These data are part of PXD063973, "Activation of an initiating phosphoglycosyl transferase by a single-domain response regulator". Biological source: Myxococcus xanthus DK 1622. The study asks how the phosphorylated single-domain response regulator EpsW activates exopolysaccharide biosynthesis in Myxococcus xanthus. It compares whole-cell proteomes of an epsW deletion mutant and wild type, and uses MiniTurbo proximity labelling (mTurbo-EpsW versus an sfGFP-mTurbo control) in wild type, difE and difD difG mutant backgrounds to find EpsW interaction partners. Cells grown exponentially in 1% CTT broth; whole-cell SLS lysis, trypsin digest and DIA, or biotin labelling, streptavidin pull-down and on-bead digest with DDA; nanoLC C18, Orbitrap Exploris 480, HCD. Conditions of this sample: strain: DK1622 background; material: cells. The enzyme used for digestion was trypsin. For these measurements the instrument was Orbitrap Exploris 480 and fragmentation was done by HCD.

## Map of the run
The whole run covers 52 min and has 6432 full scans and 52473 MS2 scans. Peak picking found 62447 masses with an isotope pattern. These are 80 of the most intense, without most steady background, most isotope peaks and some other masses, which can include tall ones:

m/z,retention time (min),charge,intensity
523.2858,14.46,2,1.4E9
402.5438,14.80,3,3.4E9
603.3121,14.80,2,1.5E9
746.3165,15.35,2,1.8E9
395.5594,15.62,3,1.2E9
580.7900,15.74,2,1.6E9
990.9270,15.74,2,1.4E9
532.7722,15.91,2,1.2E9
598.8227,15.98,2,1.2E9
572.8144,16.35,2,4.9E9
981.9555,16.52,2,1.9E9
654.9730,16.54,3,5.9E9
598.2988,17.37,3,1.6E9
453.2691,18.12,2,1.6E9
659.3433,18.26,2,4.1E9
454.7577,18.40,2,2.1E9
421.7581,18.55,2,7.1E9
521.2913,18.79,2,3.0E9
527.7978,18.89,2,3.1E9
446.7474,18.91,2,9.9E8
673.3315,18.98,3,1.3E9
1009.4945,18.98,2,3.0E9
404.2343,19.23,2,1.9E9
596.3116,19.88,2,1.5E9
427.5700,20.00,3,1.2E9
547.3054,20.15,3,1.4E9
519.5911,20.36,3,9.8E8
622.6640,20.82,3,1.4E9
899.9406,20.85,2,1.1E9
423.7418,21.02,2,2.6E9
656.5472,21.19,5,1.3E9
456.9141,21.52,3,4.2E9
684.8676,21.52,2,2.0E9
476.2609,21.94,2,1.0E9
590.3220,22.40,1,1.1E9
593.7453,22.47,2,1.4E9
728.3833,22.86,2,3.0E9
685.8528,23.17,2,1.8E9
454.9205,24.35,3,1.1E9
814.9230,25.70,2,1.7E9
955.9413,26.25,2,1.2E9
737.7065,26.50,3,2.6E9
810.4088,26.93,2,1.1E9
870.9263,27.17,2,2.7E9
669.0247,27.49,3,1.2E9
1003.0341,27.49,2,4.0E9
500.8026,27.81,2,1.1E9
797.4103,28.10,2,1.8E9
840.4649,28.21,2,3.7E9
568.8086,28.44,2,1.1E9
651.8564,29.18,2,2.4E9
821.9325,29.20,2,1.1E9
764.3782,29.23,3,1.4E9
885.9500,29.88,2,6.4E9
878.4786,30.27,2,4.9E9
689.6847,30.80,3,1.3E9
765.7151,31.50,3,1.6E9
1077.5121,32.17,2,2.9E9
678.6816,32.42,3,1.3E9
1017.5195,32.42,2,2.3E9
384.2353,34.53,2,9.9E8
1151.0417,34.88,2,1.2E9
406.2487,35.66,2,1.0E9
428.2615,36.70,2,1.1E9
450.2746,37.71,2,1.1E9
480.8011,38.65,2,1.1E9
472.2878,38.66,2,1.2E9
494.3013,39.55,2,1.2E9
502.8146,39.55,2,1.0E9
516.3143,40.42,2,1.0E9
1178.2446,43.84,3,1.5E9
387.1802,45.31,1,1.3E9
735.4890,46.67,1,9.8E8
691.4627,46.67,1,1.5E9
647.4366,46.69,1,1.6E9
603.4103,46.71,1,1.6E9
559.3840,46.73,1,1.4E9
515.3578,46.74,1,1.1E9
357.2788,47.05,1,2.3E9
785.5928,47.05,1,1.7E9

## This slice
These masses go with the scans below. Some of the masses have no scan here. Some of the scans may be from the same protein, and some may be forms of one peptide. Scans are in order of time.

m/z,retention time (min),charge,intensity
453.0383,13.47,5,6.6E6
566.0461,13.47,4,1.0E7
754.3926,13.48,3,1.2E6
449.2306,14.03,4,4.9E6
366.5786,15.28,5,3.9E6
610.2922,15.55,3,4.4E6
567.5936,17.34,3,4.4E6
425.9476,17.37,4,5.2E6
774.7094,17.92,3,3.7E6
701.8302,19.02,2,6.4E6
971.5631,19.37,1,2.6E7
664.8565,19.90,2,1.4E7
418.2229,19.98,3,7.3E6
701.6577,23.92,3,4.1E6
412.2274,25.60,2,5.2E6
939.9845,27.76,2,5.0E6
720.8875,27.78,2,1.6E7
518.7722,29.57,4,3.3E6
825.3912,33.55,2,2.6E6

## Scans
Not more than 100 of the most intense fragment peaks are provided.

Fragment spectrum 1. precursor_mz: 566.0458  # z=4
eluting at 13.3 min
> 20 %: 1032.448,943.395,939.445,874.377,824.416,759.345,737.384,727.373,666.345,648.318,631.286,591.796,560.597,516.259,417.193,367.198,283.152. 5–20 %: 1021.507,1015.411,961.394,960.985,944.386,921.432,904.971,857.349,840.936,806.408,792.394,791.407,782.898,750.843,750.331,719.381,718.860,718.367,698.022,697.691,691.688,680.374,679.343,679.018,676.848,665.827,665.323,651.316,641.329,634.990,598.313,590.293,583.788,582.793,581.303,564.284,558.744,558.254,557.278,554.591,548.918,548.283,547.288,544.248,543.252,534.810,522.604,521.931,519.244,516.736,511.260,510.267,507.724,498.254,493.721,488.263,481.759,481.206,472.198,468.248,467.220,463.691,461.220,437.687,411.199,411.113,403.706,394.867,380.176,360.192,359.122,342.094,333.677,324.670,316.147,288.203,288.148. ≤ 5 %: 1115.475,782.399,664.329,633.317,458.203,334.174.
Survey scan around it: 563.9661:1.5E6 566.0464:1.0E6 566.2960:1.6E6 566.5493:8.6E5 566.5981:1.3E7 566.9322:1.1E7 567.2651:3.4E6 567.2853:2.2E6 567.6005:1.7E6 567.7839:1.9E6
Interpretation: GLGPQQVQTAVPDRDKGEHTK
Confidence: 90%
Protein: Uncharacterized protein (MXAN_5626, Q1D0Q8)
Ions assigned: 394.87 = y10^3+ | 581.30 = b6 | 582.79 = y10-H2O^2+ | 591.80 = y10^2+ | 641.33 = y11^2+ | 676.85 = y12^2+ | 680.37 = b7 | 697.69 = y19^3+ | 698.02 = y19^3+ iso1 | 718.37 = y13-H2O^2+ | 718.86 = y13-NH3^2+ | 727.37 = y13^2+ | 782.40 = y14-H2O^2+ | 791.41 = y14^2+ | 840.94 = y15^2+ | 904.97 = y16^2+
Probably co-isolated: RMEVDQDSATPTYGK (3+), giving 288.15 = b2 | 367.20 = y3 | 417.19 = b3 | 468.25 = y4 | 516.26 = b4 | 631.29 = b5 | 666.35 = y6 | 737.38 = y7 | 759.35 = b6 | 824.42 = y8 | 874.38 = b7 | 939.45 = y9 | 1032.45 = b9

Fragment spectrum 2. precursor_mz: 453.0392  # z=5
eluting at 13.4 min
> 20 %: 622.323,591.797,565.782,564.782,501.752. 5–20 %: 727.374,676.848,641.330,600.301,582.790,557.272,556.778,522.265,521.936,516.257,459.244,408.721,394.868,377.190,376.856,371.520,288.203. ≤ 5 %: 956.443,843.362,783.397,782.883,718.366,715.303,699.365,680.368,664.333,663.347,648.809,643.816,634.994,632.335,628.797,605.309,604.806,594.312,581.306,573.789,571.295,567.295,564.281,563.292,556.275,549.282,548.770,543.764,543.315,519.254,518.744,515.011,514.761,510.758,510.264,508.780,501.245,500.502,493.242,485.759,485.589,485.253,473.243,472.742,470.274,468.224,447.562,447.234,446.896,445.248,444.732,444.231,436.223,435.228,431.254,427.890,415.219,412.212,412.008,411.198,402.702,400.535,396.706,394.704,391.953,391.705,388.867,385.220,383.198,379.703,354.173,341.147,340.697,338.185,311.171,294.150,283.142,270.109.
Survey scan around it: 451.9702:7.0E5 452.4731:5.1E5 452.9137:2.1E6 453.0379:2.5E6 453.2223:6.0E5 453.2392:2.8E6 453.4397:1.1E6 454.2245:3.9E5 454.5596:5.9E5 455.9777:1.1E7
Same neutral mass as scan 1, at another charge and at about the same time. Shared peaks include that scan's b6, b7, y10^2+, y10^3+, y11^2+, y12^2+ and y13^2+.
Interpretation: GLGPQQVQTAVPDRDKGEHTK
Confidence: 90%
Protein: Uncharacterized protein (MXAN_5626, Q1D0Q8)
Ions assigned: 283.14 = int GPQ | 385.22 = y3 | 394.87 = y10^3+ | 411.20 = int GPQQ | 427.89 = y11^3+ | 436.22 = b5-NH3 | 485.25 = y13^3+ | 485.59 = y13^3+ iso1 | 485.76 = y8^2+ | 563.29 = b6-H2O | 564.28 = b6-NH3 | 581.31 = b6 | 582.79 = y10-H2O^2+ | 591.80 = y10^2+ | 641.33 = y11^2+ | 663.35 = b7-NH3 | 676.85 = y12^2+ | 680.37 = b7 | 718.37 = y13-H2O^2+ | 727.37 = y13^2+ | 782.88 = y14-NH3^2+

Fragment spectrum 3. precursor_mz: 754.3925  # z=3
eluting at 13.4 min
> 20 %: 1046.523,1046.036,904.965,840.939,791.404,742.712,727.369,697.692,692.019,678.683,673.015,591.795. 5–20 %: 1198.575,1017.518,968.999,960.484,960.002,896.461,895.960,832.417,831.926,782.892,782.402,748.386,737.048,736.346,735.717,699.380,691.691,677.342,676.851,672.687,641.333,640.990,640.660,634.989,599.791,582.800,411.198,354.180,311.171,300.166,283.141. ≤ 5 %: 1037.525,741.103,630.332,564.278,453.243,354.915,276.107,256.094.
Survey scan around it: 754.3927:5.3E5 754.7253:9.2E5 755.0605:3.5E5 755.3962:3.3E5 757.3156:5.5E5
Same neutral mass as scan 1, at another charge and at about the same time. The peaks in common include scan 1's y10^2+, y11^2+, y12^2+, y13^2+, y14^2+, y15^2+, y16^2+ and y19^3+.
Interpretation: GLGPQQVQTAVPDRDKGEHTK
Confidence: 99%
Protein: Uncharacterized protein (MXAN_5626, Q1D0Q8)
Ions assigned: 283.14 = int GPQ | 354.18 = int PQQ | 411.20 = int GPQQ | 453.24 = b5 | 564.28 = b6-NH3 | 582.80 = y10-H2O^2+ | 591.80 = y10^2+ | 641.33 = y11^2+ | 676.85 = y12^2+ | 678.68 = y18^3+ | 697.69 = y19^3+ | 699.38 = y6 | 727.37 = y13^2+ | 748.39 = precursor-H2O^3+ | 782.40 = y14-H2O^2+ | 782.89 = y14-NH3^2+ | 791.40 = y14^2+ | 831.93 = y15-H2O^2+ | 832.42 = y15-NH3^2+ | 840.94 = y15^2+ | 895.96 = y16-H2O^2+ | 896.46 = y16-NH3^2+ | 904.97 = y16^2+ | 960.00 = y17-H2O^2+ | 960.48 = y17-NH3^2+ | 969.00 = y17^2+ | 1017.52 = y18^2+ | 1037.53 = y19-NH3^2+ | 1046.04 = y19^2+

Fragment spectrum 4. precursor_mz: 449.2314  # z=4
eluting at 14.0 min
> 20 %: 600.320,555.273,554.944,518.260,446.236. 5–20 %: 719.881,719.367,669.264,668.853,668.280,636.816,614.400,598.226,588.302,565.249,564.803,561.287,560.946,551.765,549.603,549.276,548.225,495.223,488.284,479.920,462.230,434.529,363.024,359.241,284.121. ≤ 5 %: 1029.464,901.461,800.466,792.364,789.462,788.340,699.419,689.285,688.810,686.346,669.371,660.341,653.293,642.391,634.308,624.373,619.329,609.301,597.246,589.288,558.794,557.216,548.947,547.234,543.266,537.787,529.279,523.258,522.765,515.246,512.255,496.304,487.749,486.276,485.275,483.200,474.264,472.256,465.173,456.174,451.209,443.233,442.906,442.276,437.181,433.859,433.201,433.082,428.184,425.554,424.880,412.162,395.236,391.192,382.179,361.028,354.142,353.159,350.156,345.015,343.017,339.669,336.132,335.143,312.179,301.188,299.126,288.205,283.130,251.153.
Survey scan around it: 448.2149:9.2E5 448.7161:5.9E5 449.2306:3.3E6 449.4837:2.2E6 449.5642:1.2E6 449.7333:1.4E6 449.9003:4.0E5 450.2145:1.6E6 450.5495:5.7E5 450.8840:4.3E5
Interpretation: LQDTHAARPANMEALR
Confidence: 99%
Protein: Uncharacterized protein (MXAN_5626, Q1D0Q8)
Ions assigned: 288.21 = y2 | 336.13 = int DTH-H2O | 354.14 = int DTH | 359.24 = y3 | 446.24 = y12^3+ | 479.92 = y13^3+ | 488.28 = y4 | 518.26 = y14^3+ | 522.77 = b10-NH3^2+ | 529.28 = y9^2+ | 560.95 = y15^3+ | 564.80 = y10^2+ | 588.30 = b11^2+ | 600.32 = y11^2+ | 619.33 = y5 | 660.34 = y12-NH3^2+ | 668.85 = y12^2+ | 719.37 = y13^2+ | 901.46 = y8

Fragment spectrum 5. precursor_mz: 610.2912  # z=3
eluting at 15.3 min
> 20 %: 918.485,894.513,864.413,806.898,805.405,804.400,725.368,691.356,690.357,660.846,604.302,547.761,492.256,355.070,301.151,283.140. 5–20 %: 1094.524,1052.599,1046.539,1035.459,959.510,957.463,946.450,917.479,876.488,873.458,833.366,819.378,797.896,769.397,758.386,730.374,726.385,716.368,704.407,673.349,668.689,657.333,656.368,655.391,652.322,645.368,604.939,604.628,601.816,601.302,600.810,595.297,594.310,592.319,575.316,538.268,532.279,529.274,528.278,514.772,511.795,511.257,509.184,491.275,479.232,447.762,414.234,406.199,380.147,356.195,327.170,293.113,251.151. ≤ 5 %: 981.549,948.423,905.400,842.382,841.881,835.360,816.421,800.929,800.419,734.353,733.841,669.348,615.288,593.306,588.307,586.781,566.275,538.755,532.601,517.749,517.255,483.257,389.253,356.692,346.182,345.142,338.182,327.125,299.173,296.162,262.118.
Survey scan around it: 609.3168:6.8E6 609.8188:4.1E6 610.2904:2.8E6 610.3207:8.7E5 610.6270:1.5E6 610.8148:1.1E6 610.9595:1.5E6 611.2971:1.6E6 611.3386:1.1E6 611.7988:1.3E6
Interpretation: TDYEILHGMGHGEGGKK
Confidence: 99%
Protein: Uncharacterized protein (MXAN_5626, Q1D0Q8)
Ions assigned: 356.69 = y7^2+ | 380.15 = b3 | 389.25 = y4 | 406.20 = int YEI | 479.23 = y10^2+ | 509.18 = b4 | 538.27 = y15^3+ | 538.76 = y11-H2O^2+ | 547.76 = y11^2+ | 575.32 = y6 | 595.30 = y12-H2O^2+ | 604.30 = y12^2+ | 660.85 = y13^2+ | 716.37 = y14-H2O^2+ | 725.37 = y14^2+ | 769.40 = y8 | 797.90 = y15-H2O^2+ | 806.90 = y15^2+ | 833.37 = b16-NH3^2+ | 841.88 = b16^2+ | 842.38 = b16^2+ iso1 | 864.41 = y16^2+ | 957.46 = y10 | 1094.52 = y11
Probably co-isolated: ATQLNPTPGYR (2+), giving 301.15 = b3 | 338.18 = y2 | 414.23 = b4 | 492.26 = y4 | 528.28 = b5 | 593.31 = y5 | 690.36 = y6 | 804.40 = y7 | 917.48 = y8

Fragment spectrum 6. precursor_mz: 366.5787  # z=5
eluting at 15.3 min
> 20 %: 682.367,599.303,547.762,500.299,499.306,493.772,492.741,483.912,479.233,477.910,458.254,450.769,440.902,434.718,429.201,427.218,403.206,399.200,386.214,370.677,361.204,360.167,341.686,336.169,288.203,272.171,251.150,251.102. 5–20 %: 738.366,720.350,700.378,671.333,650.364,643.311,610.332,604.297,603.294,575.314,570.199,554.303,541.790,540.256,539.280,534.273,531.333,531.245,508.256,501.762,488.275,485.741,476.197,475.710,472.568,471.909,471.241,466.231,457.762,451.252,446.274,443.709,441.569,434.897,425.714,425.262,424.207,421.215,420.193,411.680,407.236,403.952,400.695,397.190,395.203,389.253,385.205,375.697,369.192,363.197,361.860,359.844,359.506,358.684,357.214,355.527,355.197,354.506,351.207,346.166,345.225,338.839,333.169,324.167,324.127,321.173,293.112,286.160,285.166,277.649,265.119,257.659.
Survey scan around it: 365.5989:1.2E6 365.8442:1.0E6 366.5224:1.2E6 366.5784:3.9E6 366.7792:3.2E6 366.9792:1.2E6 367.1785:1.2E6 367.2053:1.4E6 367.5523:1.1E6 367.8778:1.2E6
Same neutral mass as scan 5, in a different charge state and at about the same time. Recurring here: that scan's y4, y6, y10^2+, y11^2+ and y12^2+.
Interpretation: TDYEILHGMGHGEGGKK
Confidence: 90%
Protein: Uncharacterized protein (MXAN_5626, Q1D0Q8)
Ions assigned: 385.21 = y8^2+ | 389.25 = y4 | 403.21 = y12^3+ | 440.90 = y13^3+ | 479.23 = y10^2+ | 483.91 = y14^3+ | 547.76 = y11^2+ | 575.31 = y6 | 604.30 = y12^2+

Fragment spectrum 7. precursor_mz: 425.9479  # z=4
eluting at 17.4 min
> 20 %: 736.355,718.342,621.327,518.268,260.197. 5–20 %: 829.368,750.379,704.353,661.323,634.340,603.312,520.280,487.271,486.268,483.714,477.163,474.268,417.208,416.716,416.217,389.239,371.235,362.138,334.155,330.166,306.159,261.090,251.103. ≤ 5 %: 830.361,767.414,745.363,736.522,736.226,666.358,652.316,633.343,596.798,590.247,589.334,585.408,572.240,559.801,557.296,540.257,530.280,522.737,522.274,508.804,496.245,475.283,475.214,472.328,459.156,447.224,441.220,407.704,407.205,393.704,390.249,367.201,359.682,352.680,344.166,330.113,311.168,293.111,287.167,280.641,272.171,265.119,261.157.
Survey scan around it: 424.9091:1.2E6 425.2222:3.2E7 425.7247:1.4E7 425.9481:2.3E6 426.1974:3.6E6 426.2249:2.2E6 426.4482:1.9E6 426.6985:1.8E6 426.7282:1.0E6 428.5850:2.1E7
Compared with scan 5, the neutral mass is about 128.09 Da lighter. Moved by the same mass, divided by the ion's charge: that scan's y4 to 261.16 (y3 here), y6 to 447.22 (y5 here), y10 to 829.37 (y9 here), y11^2+ to 483.71 (y10^2+ here), y12^2+ to 540.26 (y11^2+ here).
Interpretation: TDYEILHGMGHGEGGK
Confidence: 90%
Protein: Uncharacterized protein (MXAN_5626, Q1D0Q8)
Ions assigned: 261.16 = y3 | 362.14 = b3-H2O | 441.22 = y13^3+ | 447.22 = y5 | 483.71 = y10^2+ | 540.26 = y11^2+ | 596.80 = y12^2+ | 652.32 = y13-H2O^2+ | 661.32 = y13^2+ | 829.37 = y9

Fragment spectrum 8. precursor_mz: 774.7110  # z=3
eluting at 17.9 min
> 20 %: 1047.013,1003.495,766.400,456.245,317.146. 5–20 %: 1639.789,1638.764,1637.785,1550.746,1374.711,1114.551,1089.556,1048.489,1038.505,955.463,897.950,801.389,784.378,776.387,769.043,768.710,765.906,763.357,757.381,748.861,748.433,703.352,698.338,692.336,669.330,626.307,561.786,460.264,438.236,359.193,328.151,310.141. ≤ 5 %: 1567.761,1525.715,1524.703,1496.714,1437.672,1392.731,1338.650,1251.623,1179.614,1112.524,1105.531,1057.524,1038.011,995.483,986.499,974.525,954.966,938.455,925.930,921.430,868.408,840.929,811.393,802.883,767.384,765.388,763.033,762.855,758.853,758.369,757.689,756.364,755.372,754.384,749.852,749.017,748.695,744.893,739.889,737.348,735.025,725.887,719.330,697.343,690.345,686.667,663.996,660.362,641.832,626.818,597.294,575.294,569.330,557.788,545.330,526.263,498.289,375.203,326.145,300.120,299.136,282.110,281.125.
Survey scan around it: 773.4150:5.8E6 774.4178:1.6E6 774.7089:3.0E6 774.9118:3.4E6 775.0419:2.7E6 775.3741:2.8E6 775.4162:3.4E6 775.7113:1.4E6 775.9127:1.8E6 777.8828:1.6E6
Interpretation: TQSPNNLASASHGANTAMIPPDK
Confidence: 99%
Protein: Uncharacterized protein (MXAN_5626, Q1D0Q8)
Ions assigned: 299.14 = b3-H2O | 300.12 = b3-NH3 | 310.14 = int PPD | 317.15 = b3 | 326.15 = int PNN | 359.19 = y3 | 438.24 = y4-H2O | 456.25 = y4 | 557.79 = y11^2+ | 569.33 = y5 | 626.31 = y12^2+ | 669.33 = y20^3+ | 698.34 = y21^3+ | 737.35 = b7-H2O | 748.86 = y15^2+ | 754.38 = y7-NH3 | 755.37 = b7 | 768.71 = precursor-H2O^3+ | 769.04 = precursor-NH3^3+ | 784.38 = y16^2+ | 802.88 = b17-H2O^2+ | 840.93 = y17^2+ | 868.41 = b18-H2O^2+ | 897.95 = y18^2+ | 954.97 = y19^2+ | 955.46 = y19^2+ iso1 | 986.50 = y9 | 1003.50 = y20^2+ | 1038.01 = y21-H2O^2+ | 1038.51 = y21-NH3^2+ | 1047.01 = y21^2+ | 1057.52 = y10 | 1114.55 = y11 | 1251.62 = y12 | 1338.65 = y13 | 1496.71 = y15 | 1550.75 = y16-NH3 | 1567.76 = y16
Probably co-isolated: ALLEAIHPEDRER (2+), giving 460.26 = y3 | 498.29 = b5 | 575.29 = y4 | 748.43 = b7 | 801.39 = y6 | 974.53 = b9 | 1089.56 = b10 | 1374.71 = b12

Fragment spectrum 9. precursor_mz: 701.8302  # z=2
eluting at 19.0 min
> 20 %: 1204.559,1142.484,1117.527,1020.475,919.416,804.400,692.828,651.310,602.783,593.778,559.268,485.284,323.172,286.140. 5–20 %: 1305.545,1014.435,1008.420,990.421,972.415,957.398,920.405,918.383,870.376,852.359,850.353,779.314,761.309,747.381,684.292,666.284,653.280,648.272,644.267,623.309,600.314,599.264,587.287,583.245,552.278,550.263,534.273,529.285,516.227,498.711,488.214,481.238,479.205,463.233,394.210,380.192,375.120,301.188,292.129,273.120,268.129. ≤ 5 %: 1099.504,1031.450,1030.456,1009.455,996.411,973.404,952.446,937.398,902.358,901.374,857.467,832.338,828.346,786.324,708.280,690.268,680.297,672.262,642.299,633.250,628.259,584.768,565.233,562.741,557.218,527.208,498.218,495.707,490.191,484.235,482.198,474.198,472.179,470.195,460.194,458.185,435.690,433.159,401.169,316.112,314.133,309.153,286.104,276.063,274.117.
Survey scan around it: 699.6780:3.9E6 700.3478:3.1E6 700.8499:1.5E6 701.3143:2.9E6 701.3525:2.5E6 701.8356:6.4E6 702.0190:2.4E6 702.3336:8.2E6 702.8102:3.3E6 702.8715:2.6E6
Interpretation: TPSPTDGFDGGPVR
Confidence: 99%
Protein: Uncharacterized protein (MXAN_5626, Q1D0Q8)
Ions assigned: 268.13 = b3-H2O | 286.14 = b3 | 314.13 = int PTD | 401.17 = int SPTD | 484.24 = b5 | 485.28 = y5 | 498.22 = int PSPTD | 550.26 = y11-H2O^2+ | 559.27 = y11^2+ | 593.78 = y12-H2O^2+ | 599.26 = b6 | 600.31 = y6 | 602.78 = y12^2+ | 633.25 = int PTDGFD | 642.30 = y13-H2O^2+ | 651.31 = y13^2+ | 692.83 = precursor-H2O^2+ | 747.38 = y7 | 804.40 = y8 | 918.38 = b9 | 957.40 = b10-H2O | 1020.48 = y10 | 1117.53 = y11 | 1204.56 = y12

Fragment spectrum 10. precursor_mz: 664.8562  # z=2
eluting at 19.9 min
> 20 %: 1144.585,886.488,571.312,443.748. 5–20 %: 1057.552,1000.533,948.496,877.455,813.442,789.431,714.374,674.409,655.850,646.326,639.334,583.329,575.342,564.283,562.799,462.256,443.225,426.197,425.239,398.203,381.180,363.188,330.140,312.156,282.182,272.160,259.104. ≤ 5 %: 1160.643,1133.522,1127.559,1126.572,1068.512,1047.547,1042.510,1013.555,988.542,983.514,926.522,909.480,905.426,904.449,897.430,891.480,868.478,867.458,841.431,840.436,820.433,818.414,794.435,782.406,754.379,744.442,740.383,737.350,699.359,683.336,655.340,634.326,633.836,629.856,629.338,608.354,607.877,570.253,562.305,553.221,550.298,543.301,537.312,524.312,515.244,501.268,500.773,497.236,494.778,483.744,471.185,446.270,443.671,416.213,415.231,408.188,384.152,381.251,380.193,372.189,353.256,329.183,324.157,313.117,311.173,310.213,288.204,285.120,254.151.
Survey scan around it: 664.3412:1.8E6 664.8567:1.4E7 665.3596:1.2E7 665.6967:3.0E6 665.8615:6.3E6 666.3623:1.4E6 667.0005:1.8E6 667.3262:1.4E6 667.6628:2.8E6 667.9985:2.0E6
Interpretation: AISGNPDVIVDTK
Confidence: 99%
Protein: Uncharacterized protein (MXAN_5626, Q1D0Q8)
Ions assigned: 254.15 = b3-H2O | 259.10 = int SGN | 272.16 = b3 | 311.17 = b4-H2O | 312.16 = int PDV | 329.18 = b4 | 363.19 = y3 | 372.19 = int ISGN | 384.15 = int GNPD | 415.23 = a5 | 425.24 = int PDVI | 426.20 = b5-NH3 | 443.23 = b5 | 443.75 = y8^2+ | 462.26 = y4 | 500.77 = y9^2+ | 524.31 = int PDVIV | 564.28 = y11-NH3^2+ | 575.34 = y5 | 629.34 = y12^2+ | 639.33 = int PDVIVD | 655.85 = precursor-H2O^2+ | 674.41 = y6 | 737.35 = b8-NH3 | 754.38 = b8 | 789.43 = y7 | 867.46 = b9 | 868.48 = y8-H2O | 886.49 = y8 | 983.51 = y9-NH3 | 1000.53 = y9 | 1057.55 = y10 | 1126.57 = y11-H2O | 1127.56 = y11-NH3 | 1144.59 = y11

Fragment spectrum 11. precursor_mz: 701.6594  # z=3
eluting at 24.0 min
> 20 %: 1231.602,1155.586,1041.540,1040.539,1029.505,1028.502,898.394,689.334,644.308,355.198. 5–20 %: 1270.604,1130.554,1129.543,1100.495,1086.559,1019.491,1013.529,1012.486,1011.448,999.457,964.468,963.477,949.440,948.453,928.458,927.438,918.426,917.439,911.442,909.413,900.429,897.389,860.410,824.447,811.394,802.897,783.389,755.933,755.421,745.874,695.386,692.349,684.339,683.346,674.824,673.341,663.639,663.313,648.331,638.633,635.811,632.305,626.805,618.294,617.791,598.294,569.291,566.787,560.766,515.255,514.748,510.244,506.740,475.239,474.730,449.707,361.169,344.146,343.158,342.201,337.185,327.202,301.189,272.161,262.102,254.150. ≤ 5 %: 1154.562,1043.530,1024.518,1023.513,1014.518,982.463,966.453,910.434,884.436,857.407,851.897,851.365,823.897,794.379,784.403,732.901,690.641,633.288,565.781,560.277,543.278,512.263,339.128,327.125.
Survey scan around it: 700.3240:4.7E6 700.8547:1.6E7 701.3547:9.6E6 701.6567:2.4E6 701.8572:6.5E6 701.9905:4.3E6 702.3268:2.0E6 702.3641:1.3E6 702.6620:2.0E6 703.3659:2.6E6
Interpretation: DGPNDNLNMLAHYGSQAASK
Confidence: 90%
Protein: Uncharacterized protein (MXAN_5626, Q1D0Q8)
Ions assigned: 474.73 = y9^2+ | 510.24 = y10^2+ | 566.79 = y11^2+ | 632.31 = y12^2+ | 644.31 = y18^3+ | 648.33 = y7 | 663.31 = y19^3+ | 689.33 = y13^2+ | 745.87 = y14^2+ | 802.90 = y15^2+ | 811.39 = y8 | 851.90 = y16-NH3^2+ | 860.41 = y16^2+ | 917.44 = y17^2+ | 948.45 = y9 | 1019.49 = y10
Probably co-isolated: GLTTPDRDAINDL (2+), giving 272.16 = b3 | 361.17 = y3 | 1028.50 = y9 | 1040.54 = b10 | 1129.54 = y10

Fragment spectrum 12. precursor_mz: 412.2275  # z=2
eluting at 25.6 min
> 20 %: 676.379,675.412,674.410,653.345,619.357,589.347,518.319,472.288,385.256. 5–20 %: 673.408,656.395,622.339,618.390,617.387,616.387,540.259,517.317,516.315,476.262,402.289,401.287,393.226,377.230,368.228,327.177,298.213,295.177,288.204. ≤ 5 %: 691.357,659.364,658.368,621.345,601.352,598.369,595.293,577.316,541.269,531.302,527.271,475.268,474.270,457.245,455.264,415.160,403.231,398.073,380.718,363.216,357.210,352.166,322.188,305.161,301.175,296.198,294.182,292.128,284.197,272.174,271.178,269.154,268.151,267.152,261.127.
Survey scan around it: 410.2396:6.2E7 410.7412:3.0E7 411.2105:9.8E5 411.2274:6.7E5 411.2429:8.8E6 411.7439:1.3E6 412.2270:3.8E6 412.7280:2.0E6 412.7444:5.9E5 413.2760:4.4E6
Interpretation: FGFSPLR
Confidence: 99%
Protein: Probable cation:acetate symporter ActP (MXAN_5858, Q1D028)
Ions assigned: 271.18 = y2-NH3 | 288.20 = y2 | 292.13 = int GFS | 301.18 = y5-H2O^2+ | 352.17 = b3 | 368.23 = y3-NH3 | 385.26 = y3 | 455.26 = y4-NH3 | 472.29 = y4 | 601.35 = y5-H2O | 619.36 = y5 | 658.37 = y6-H2O | 676.38 = y6

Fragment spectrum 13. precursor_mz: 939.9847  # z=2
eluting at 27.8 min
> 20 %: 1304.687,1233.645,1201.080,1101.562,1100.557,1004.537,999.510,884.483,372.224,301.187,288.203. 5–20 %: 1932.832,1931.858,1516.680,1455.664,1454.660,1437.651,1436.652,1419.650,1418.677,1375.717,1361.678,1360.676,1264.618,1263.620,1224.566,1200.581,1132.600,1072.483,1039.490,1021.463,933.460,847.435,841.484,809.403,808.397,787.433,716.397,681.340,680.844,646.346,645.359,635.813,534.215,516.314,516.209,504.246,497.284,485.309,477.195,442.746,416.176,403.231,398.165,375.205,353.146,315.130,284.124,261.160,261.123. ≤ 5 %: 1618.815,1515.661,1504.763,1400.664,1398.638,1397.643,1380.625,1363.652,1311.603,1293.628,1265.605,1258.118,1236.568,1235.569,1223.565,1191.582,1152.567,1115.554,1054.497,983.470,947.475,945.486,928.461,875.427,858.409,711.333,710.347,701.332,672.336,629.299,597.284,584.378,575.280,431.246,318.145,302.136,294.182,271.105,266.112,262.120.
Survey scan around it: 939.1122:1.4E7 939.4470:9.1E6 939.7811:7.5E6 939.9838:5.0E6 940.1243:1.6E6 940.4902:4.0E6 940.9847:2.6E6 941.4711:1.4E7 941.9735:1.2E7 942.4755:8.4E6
Interpretation: LFNEAATQYGAEVLAPGK
Confidence: 99%
Protein: Probable cation:acetate symporter ActP (MXAN_5858, Q1D028)
Ions assigned: 261.16 = b2 | 301.19 = y3 | 315.13 = int NEA | 372.22 = y4 | 375.21 = b3 | 485.31 = y5 | 504.25 = b4 | 575.28 = b5 | 584.38 = y6 | 629.30 = b6-NH3 | 841.48 = y9 | 847.44 = a8 | 858.41 = b8-NH3 | 875.43 = b8 | 1004.54 = y10 | 1021.46 = b9-NH3 | 1132.60 = y11 | 1233.65 = y12 | 1304.69 = y13 | 1375.72 = y14 | 1504.76 = y15 | 1618.82 = y16
Probably co-isolated: ETANPPVHVYDSSGPYTDPAAELDLR (3+), giving 288.20 = y2 | 302.14 = b3 | 403.23 = y3 | 416.18 = b4 | 516.31 = y4 | 645.36 = y5 | 716.40 = y6 | 787.43 = y7 | 884.48 = y8 | 945.49 = b9 | 999.51 = y9 | 1100.56 = y10 | 1223.57 = b11 | 1263.62 = y11 | 1360.68 = y12 | 1397.64 = b13 | 1454.66 = b14

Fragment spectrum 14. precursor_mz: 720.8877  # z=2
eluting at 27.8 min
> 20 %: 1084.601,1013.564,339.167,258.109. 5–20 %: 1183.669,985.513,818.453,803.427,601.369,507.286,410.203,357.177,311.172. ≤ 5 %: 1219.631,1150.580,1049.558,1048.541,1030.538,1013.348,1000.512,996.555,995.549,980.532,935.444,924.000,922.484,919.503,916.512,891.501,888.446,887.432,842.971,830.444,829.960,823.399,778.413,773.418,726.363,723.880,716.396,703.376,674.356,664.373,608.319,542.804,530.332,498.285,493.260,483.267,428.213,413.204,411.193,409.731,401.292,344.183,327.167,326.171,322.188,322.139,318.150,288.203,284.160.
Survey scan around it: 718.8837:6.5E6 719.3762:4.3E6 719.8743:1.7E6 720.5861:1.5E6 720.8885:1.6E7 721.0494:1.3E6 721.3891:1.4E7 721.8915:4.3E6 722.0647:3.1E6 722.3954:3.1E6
Interpretation: EQVAPLSDAELLR
Confidence: 99%
Protein: Uncharacterized protein (MXAN_5626, Q1D0Q8)
Ions assigned: 258.11 = b2 | 288.20 = y2 | 339.17 = b3-H2O | 357.18 = b3 | 401.29 = y3 | 410.20 = b4-H2O | 411.19 = b4-NH3 | 413.20 = int PLSD | 428.21 = b4 | 498.29 = y9-H2O^2+ | 507.29 = y9^2+ | 530.33 = y4 | 542.80 = y10^2+ | 601.37 = y5 | 716.40 = y6 | 803.43 = y7 | 916.51 = y8 | 995.55 = y9-H2O | 1013.56 = y9 | 1084.60 = y10 | 1183.67 = y11

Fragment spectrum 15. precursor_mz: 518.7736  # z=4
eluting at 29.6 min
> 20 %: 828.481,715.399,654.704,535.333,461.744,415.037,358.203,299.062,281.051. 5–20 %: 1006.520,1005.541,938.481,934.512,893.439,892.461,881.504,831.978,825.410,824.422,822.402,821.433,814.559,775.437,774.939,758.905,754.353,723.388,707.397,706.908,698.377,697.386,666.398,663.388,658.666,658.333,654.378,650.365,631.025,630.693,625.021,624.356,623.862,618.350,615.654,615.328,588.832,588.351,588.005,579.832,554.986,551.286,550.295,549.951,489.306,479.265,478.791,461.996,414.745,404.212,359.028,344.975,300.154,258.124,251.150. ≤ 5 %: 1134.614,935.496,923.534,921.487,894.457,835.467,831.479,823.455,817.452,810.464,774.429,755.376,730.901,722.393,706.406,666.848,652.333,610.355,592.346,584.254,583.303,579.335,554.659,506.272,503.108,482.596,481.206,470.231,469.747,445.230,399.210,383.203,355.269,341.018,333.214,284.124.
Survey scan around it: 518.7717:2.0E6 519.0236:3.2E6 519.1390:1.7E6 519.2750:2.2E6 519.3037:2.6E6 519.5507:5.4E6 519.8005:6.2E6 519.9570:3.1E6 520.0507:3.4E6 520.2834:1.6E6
Interpretation: DIPVMALTGHVLAGNAEHAR
Confidence: 90%
Protein: Response regulator (MXAN_0524, Q1DEY0)
Ions assigned: 461.74 = y18^4+ | 462.00 = y18^4+ iso1 | 469.75 = y9^2+ | 482.60 = y14^3+ | 506.27 = y15^3+ | 549.95 = y16^3+ | 583.30 = y5 | 615.33 = y18^3+ | 624.36 = b12^2+ | 658.33 = y13-NH3^2+ | 666.85 = y13^2+ | 722.39 = b7-H2O | 723.39 = y14^2+ | 754.35 = y7 | 758.91 = y15^2+ | 823.46 = b8-H2O | 824.42 = y16^2+ | 825.41 = y8 | 938.48 = y9 | 1134.61 = b11
Probably co-isolated: IAEVLHINDLKLPEGVSVK (4+), giving 333.21 = y3 | 489.31 = y5 | 618.35 = y6 | 663.39 = b6 | 715.40 = y7 | 828.48 = y8 | 1005.54 = b9

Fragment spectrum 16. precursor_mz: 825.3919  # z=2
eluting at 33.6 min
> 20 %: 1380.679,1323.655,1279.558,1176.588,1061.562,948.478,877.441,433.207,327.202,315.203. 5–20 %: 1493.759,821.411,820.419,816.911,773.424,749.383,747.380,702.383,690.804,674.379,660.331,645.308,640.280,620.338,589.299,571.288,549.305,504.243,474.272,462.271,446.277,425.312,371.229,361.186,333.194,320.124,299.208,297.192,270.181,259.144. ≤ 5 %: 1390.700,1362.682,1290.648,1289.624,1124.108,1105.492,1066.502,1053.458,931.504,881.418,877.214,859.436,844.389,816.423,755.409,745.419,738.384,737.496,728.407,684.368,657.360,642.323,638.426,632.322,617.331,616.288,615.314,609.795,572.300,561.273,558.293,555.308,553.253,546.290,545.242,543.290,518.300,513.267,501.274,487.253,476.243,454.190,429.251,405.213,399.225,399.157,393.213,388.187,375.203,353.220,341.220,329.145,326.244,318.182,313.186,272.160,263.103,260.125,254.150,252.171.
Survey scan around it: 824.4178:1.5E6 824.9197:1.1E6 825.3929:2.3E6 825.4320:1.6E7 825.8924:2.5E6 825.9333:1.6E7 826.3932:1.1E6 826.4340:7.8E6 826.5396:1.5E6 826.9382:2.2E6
Interpretation: not identified
Part of the spectrum fits: GVIGFDLAGAEASFPAK (2+), giving 270.18 = b3 | 315.20 = y3 | 327.20 = b4 | 462.27 = y4 | 474.27 = b5 | 549.31 = y5 | 589.30 = b6 | 620.34 = y6 | 702.38 = b7 | 749.38 = y7 | 773.42 = b8 | 820.42 = y8 | 877.44 = y9 | 948.48 = y10 | 1061.56 = y11 | 1176.59 = y12 | 1323.66 = y13 | 1380.68 = y14 | 1493.76 = y15

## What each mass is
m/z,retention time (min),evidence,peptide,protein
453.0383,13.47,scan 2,GLGPQQVQTAVPDRDKGEHTK,Uncharacterized protein (Q1D0Q8)
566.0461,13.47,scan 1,GLGPQQVQTAVPDRDKGEHTK,Uncharacterized protein (Q1D0Q8)
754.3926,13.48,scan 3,GLGPQQVQTAVPDRDKGEHTK,Uncharacterized protein (Q1D0Q8)
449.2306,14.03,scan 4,LQDTHAARPANMEALR,Uncharacterized protein (Q1D0Q8)
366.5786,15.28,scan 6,TDYEILHGMGHGEGGKK,Uncharacterized protein (Q1D0Q8)
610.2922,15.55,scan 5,TDYEILHGMGHGEGGKK,Uncharacterized protein (Q1D0Q8)
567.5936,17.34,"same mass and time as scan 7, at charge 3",TDYEILHGMGHGEGGK,Uncharacterized protein (Q1D0Q8)
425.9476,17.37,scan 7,TDYEILHGMGHGEGGK,Uncharacterized protein (Q1D0Q8)
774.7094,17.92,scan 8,TQSPNNLASASHGANTAMIPPDK,Uncharacterized protein (Q1D0Q8)
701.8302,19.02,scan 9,TPSPTDGFDGGPVR,Uncharacterized protein (Q1D0Q8)
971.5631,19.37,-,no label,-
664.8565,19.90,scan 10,AISGNPDVIVDTK,Uncharacterized protein (Q1D0Q8)
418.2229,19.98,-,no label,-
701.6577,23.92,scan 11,DGPNDNLNMLAHYGSQAASK,Uncharacterized protein (Q1D0Q8)
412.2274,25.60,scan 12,FGFSPLR,Probable cation:acetate symporter ActP (Q1D028)
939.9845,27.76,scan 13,LFNEAATQYGAEVLAPGK,Probable cation:acetate symporter ActP (Q1D028)
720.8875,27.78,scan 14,EQVAPLSDAELLR,Uncharacterized protein (Q1D0Q8)
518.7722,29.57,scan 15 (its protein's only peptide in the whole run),DIPVMALTGHVLAGNAEHAR,Response regulator (Q1DEY0) (rests on one peptide)
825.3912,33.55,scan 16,no label,-

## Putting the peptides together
- Scans 1, 2, 3, 4, 5, 6, 7, 8, 9, 10, 11 and 14: 9 peptides of Uncharacterized protein (MXAN_5626, Q1D0Q8). These scans cover residues 91-104, 132-147, 151-170, 183-203, 229-281 and 330-342 of its 361 residues.
- Scans 12 and 13: 2 peptides of Probable cation:acetate symporter ActP (MXAN_5858, Q1D028). These scans cover residues 212-236 of its 544 residues.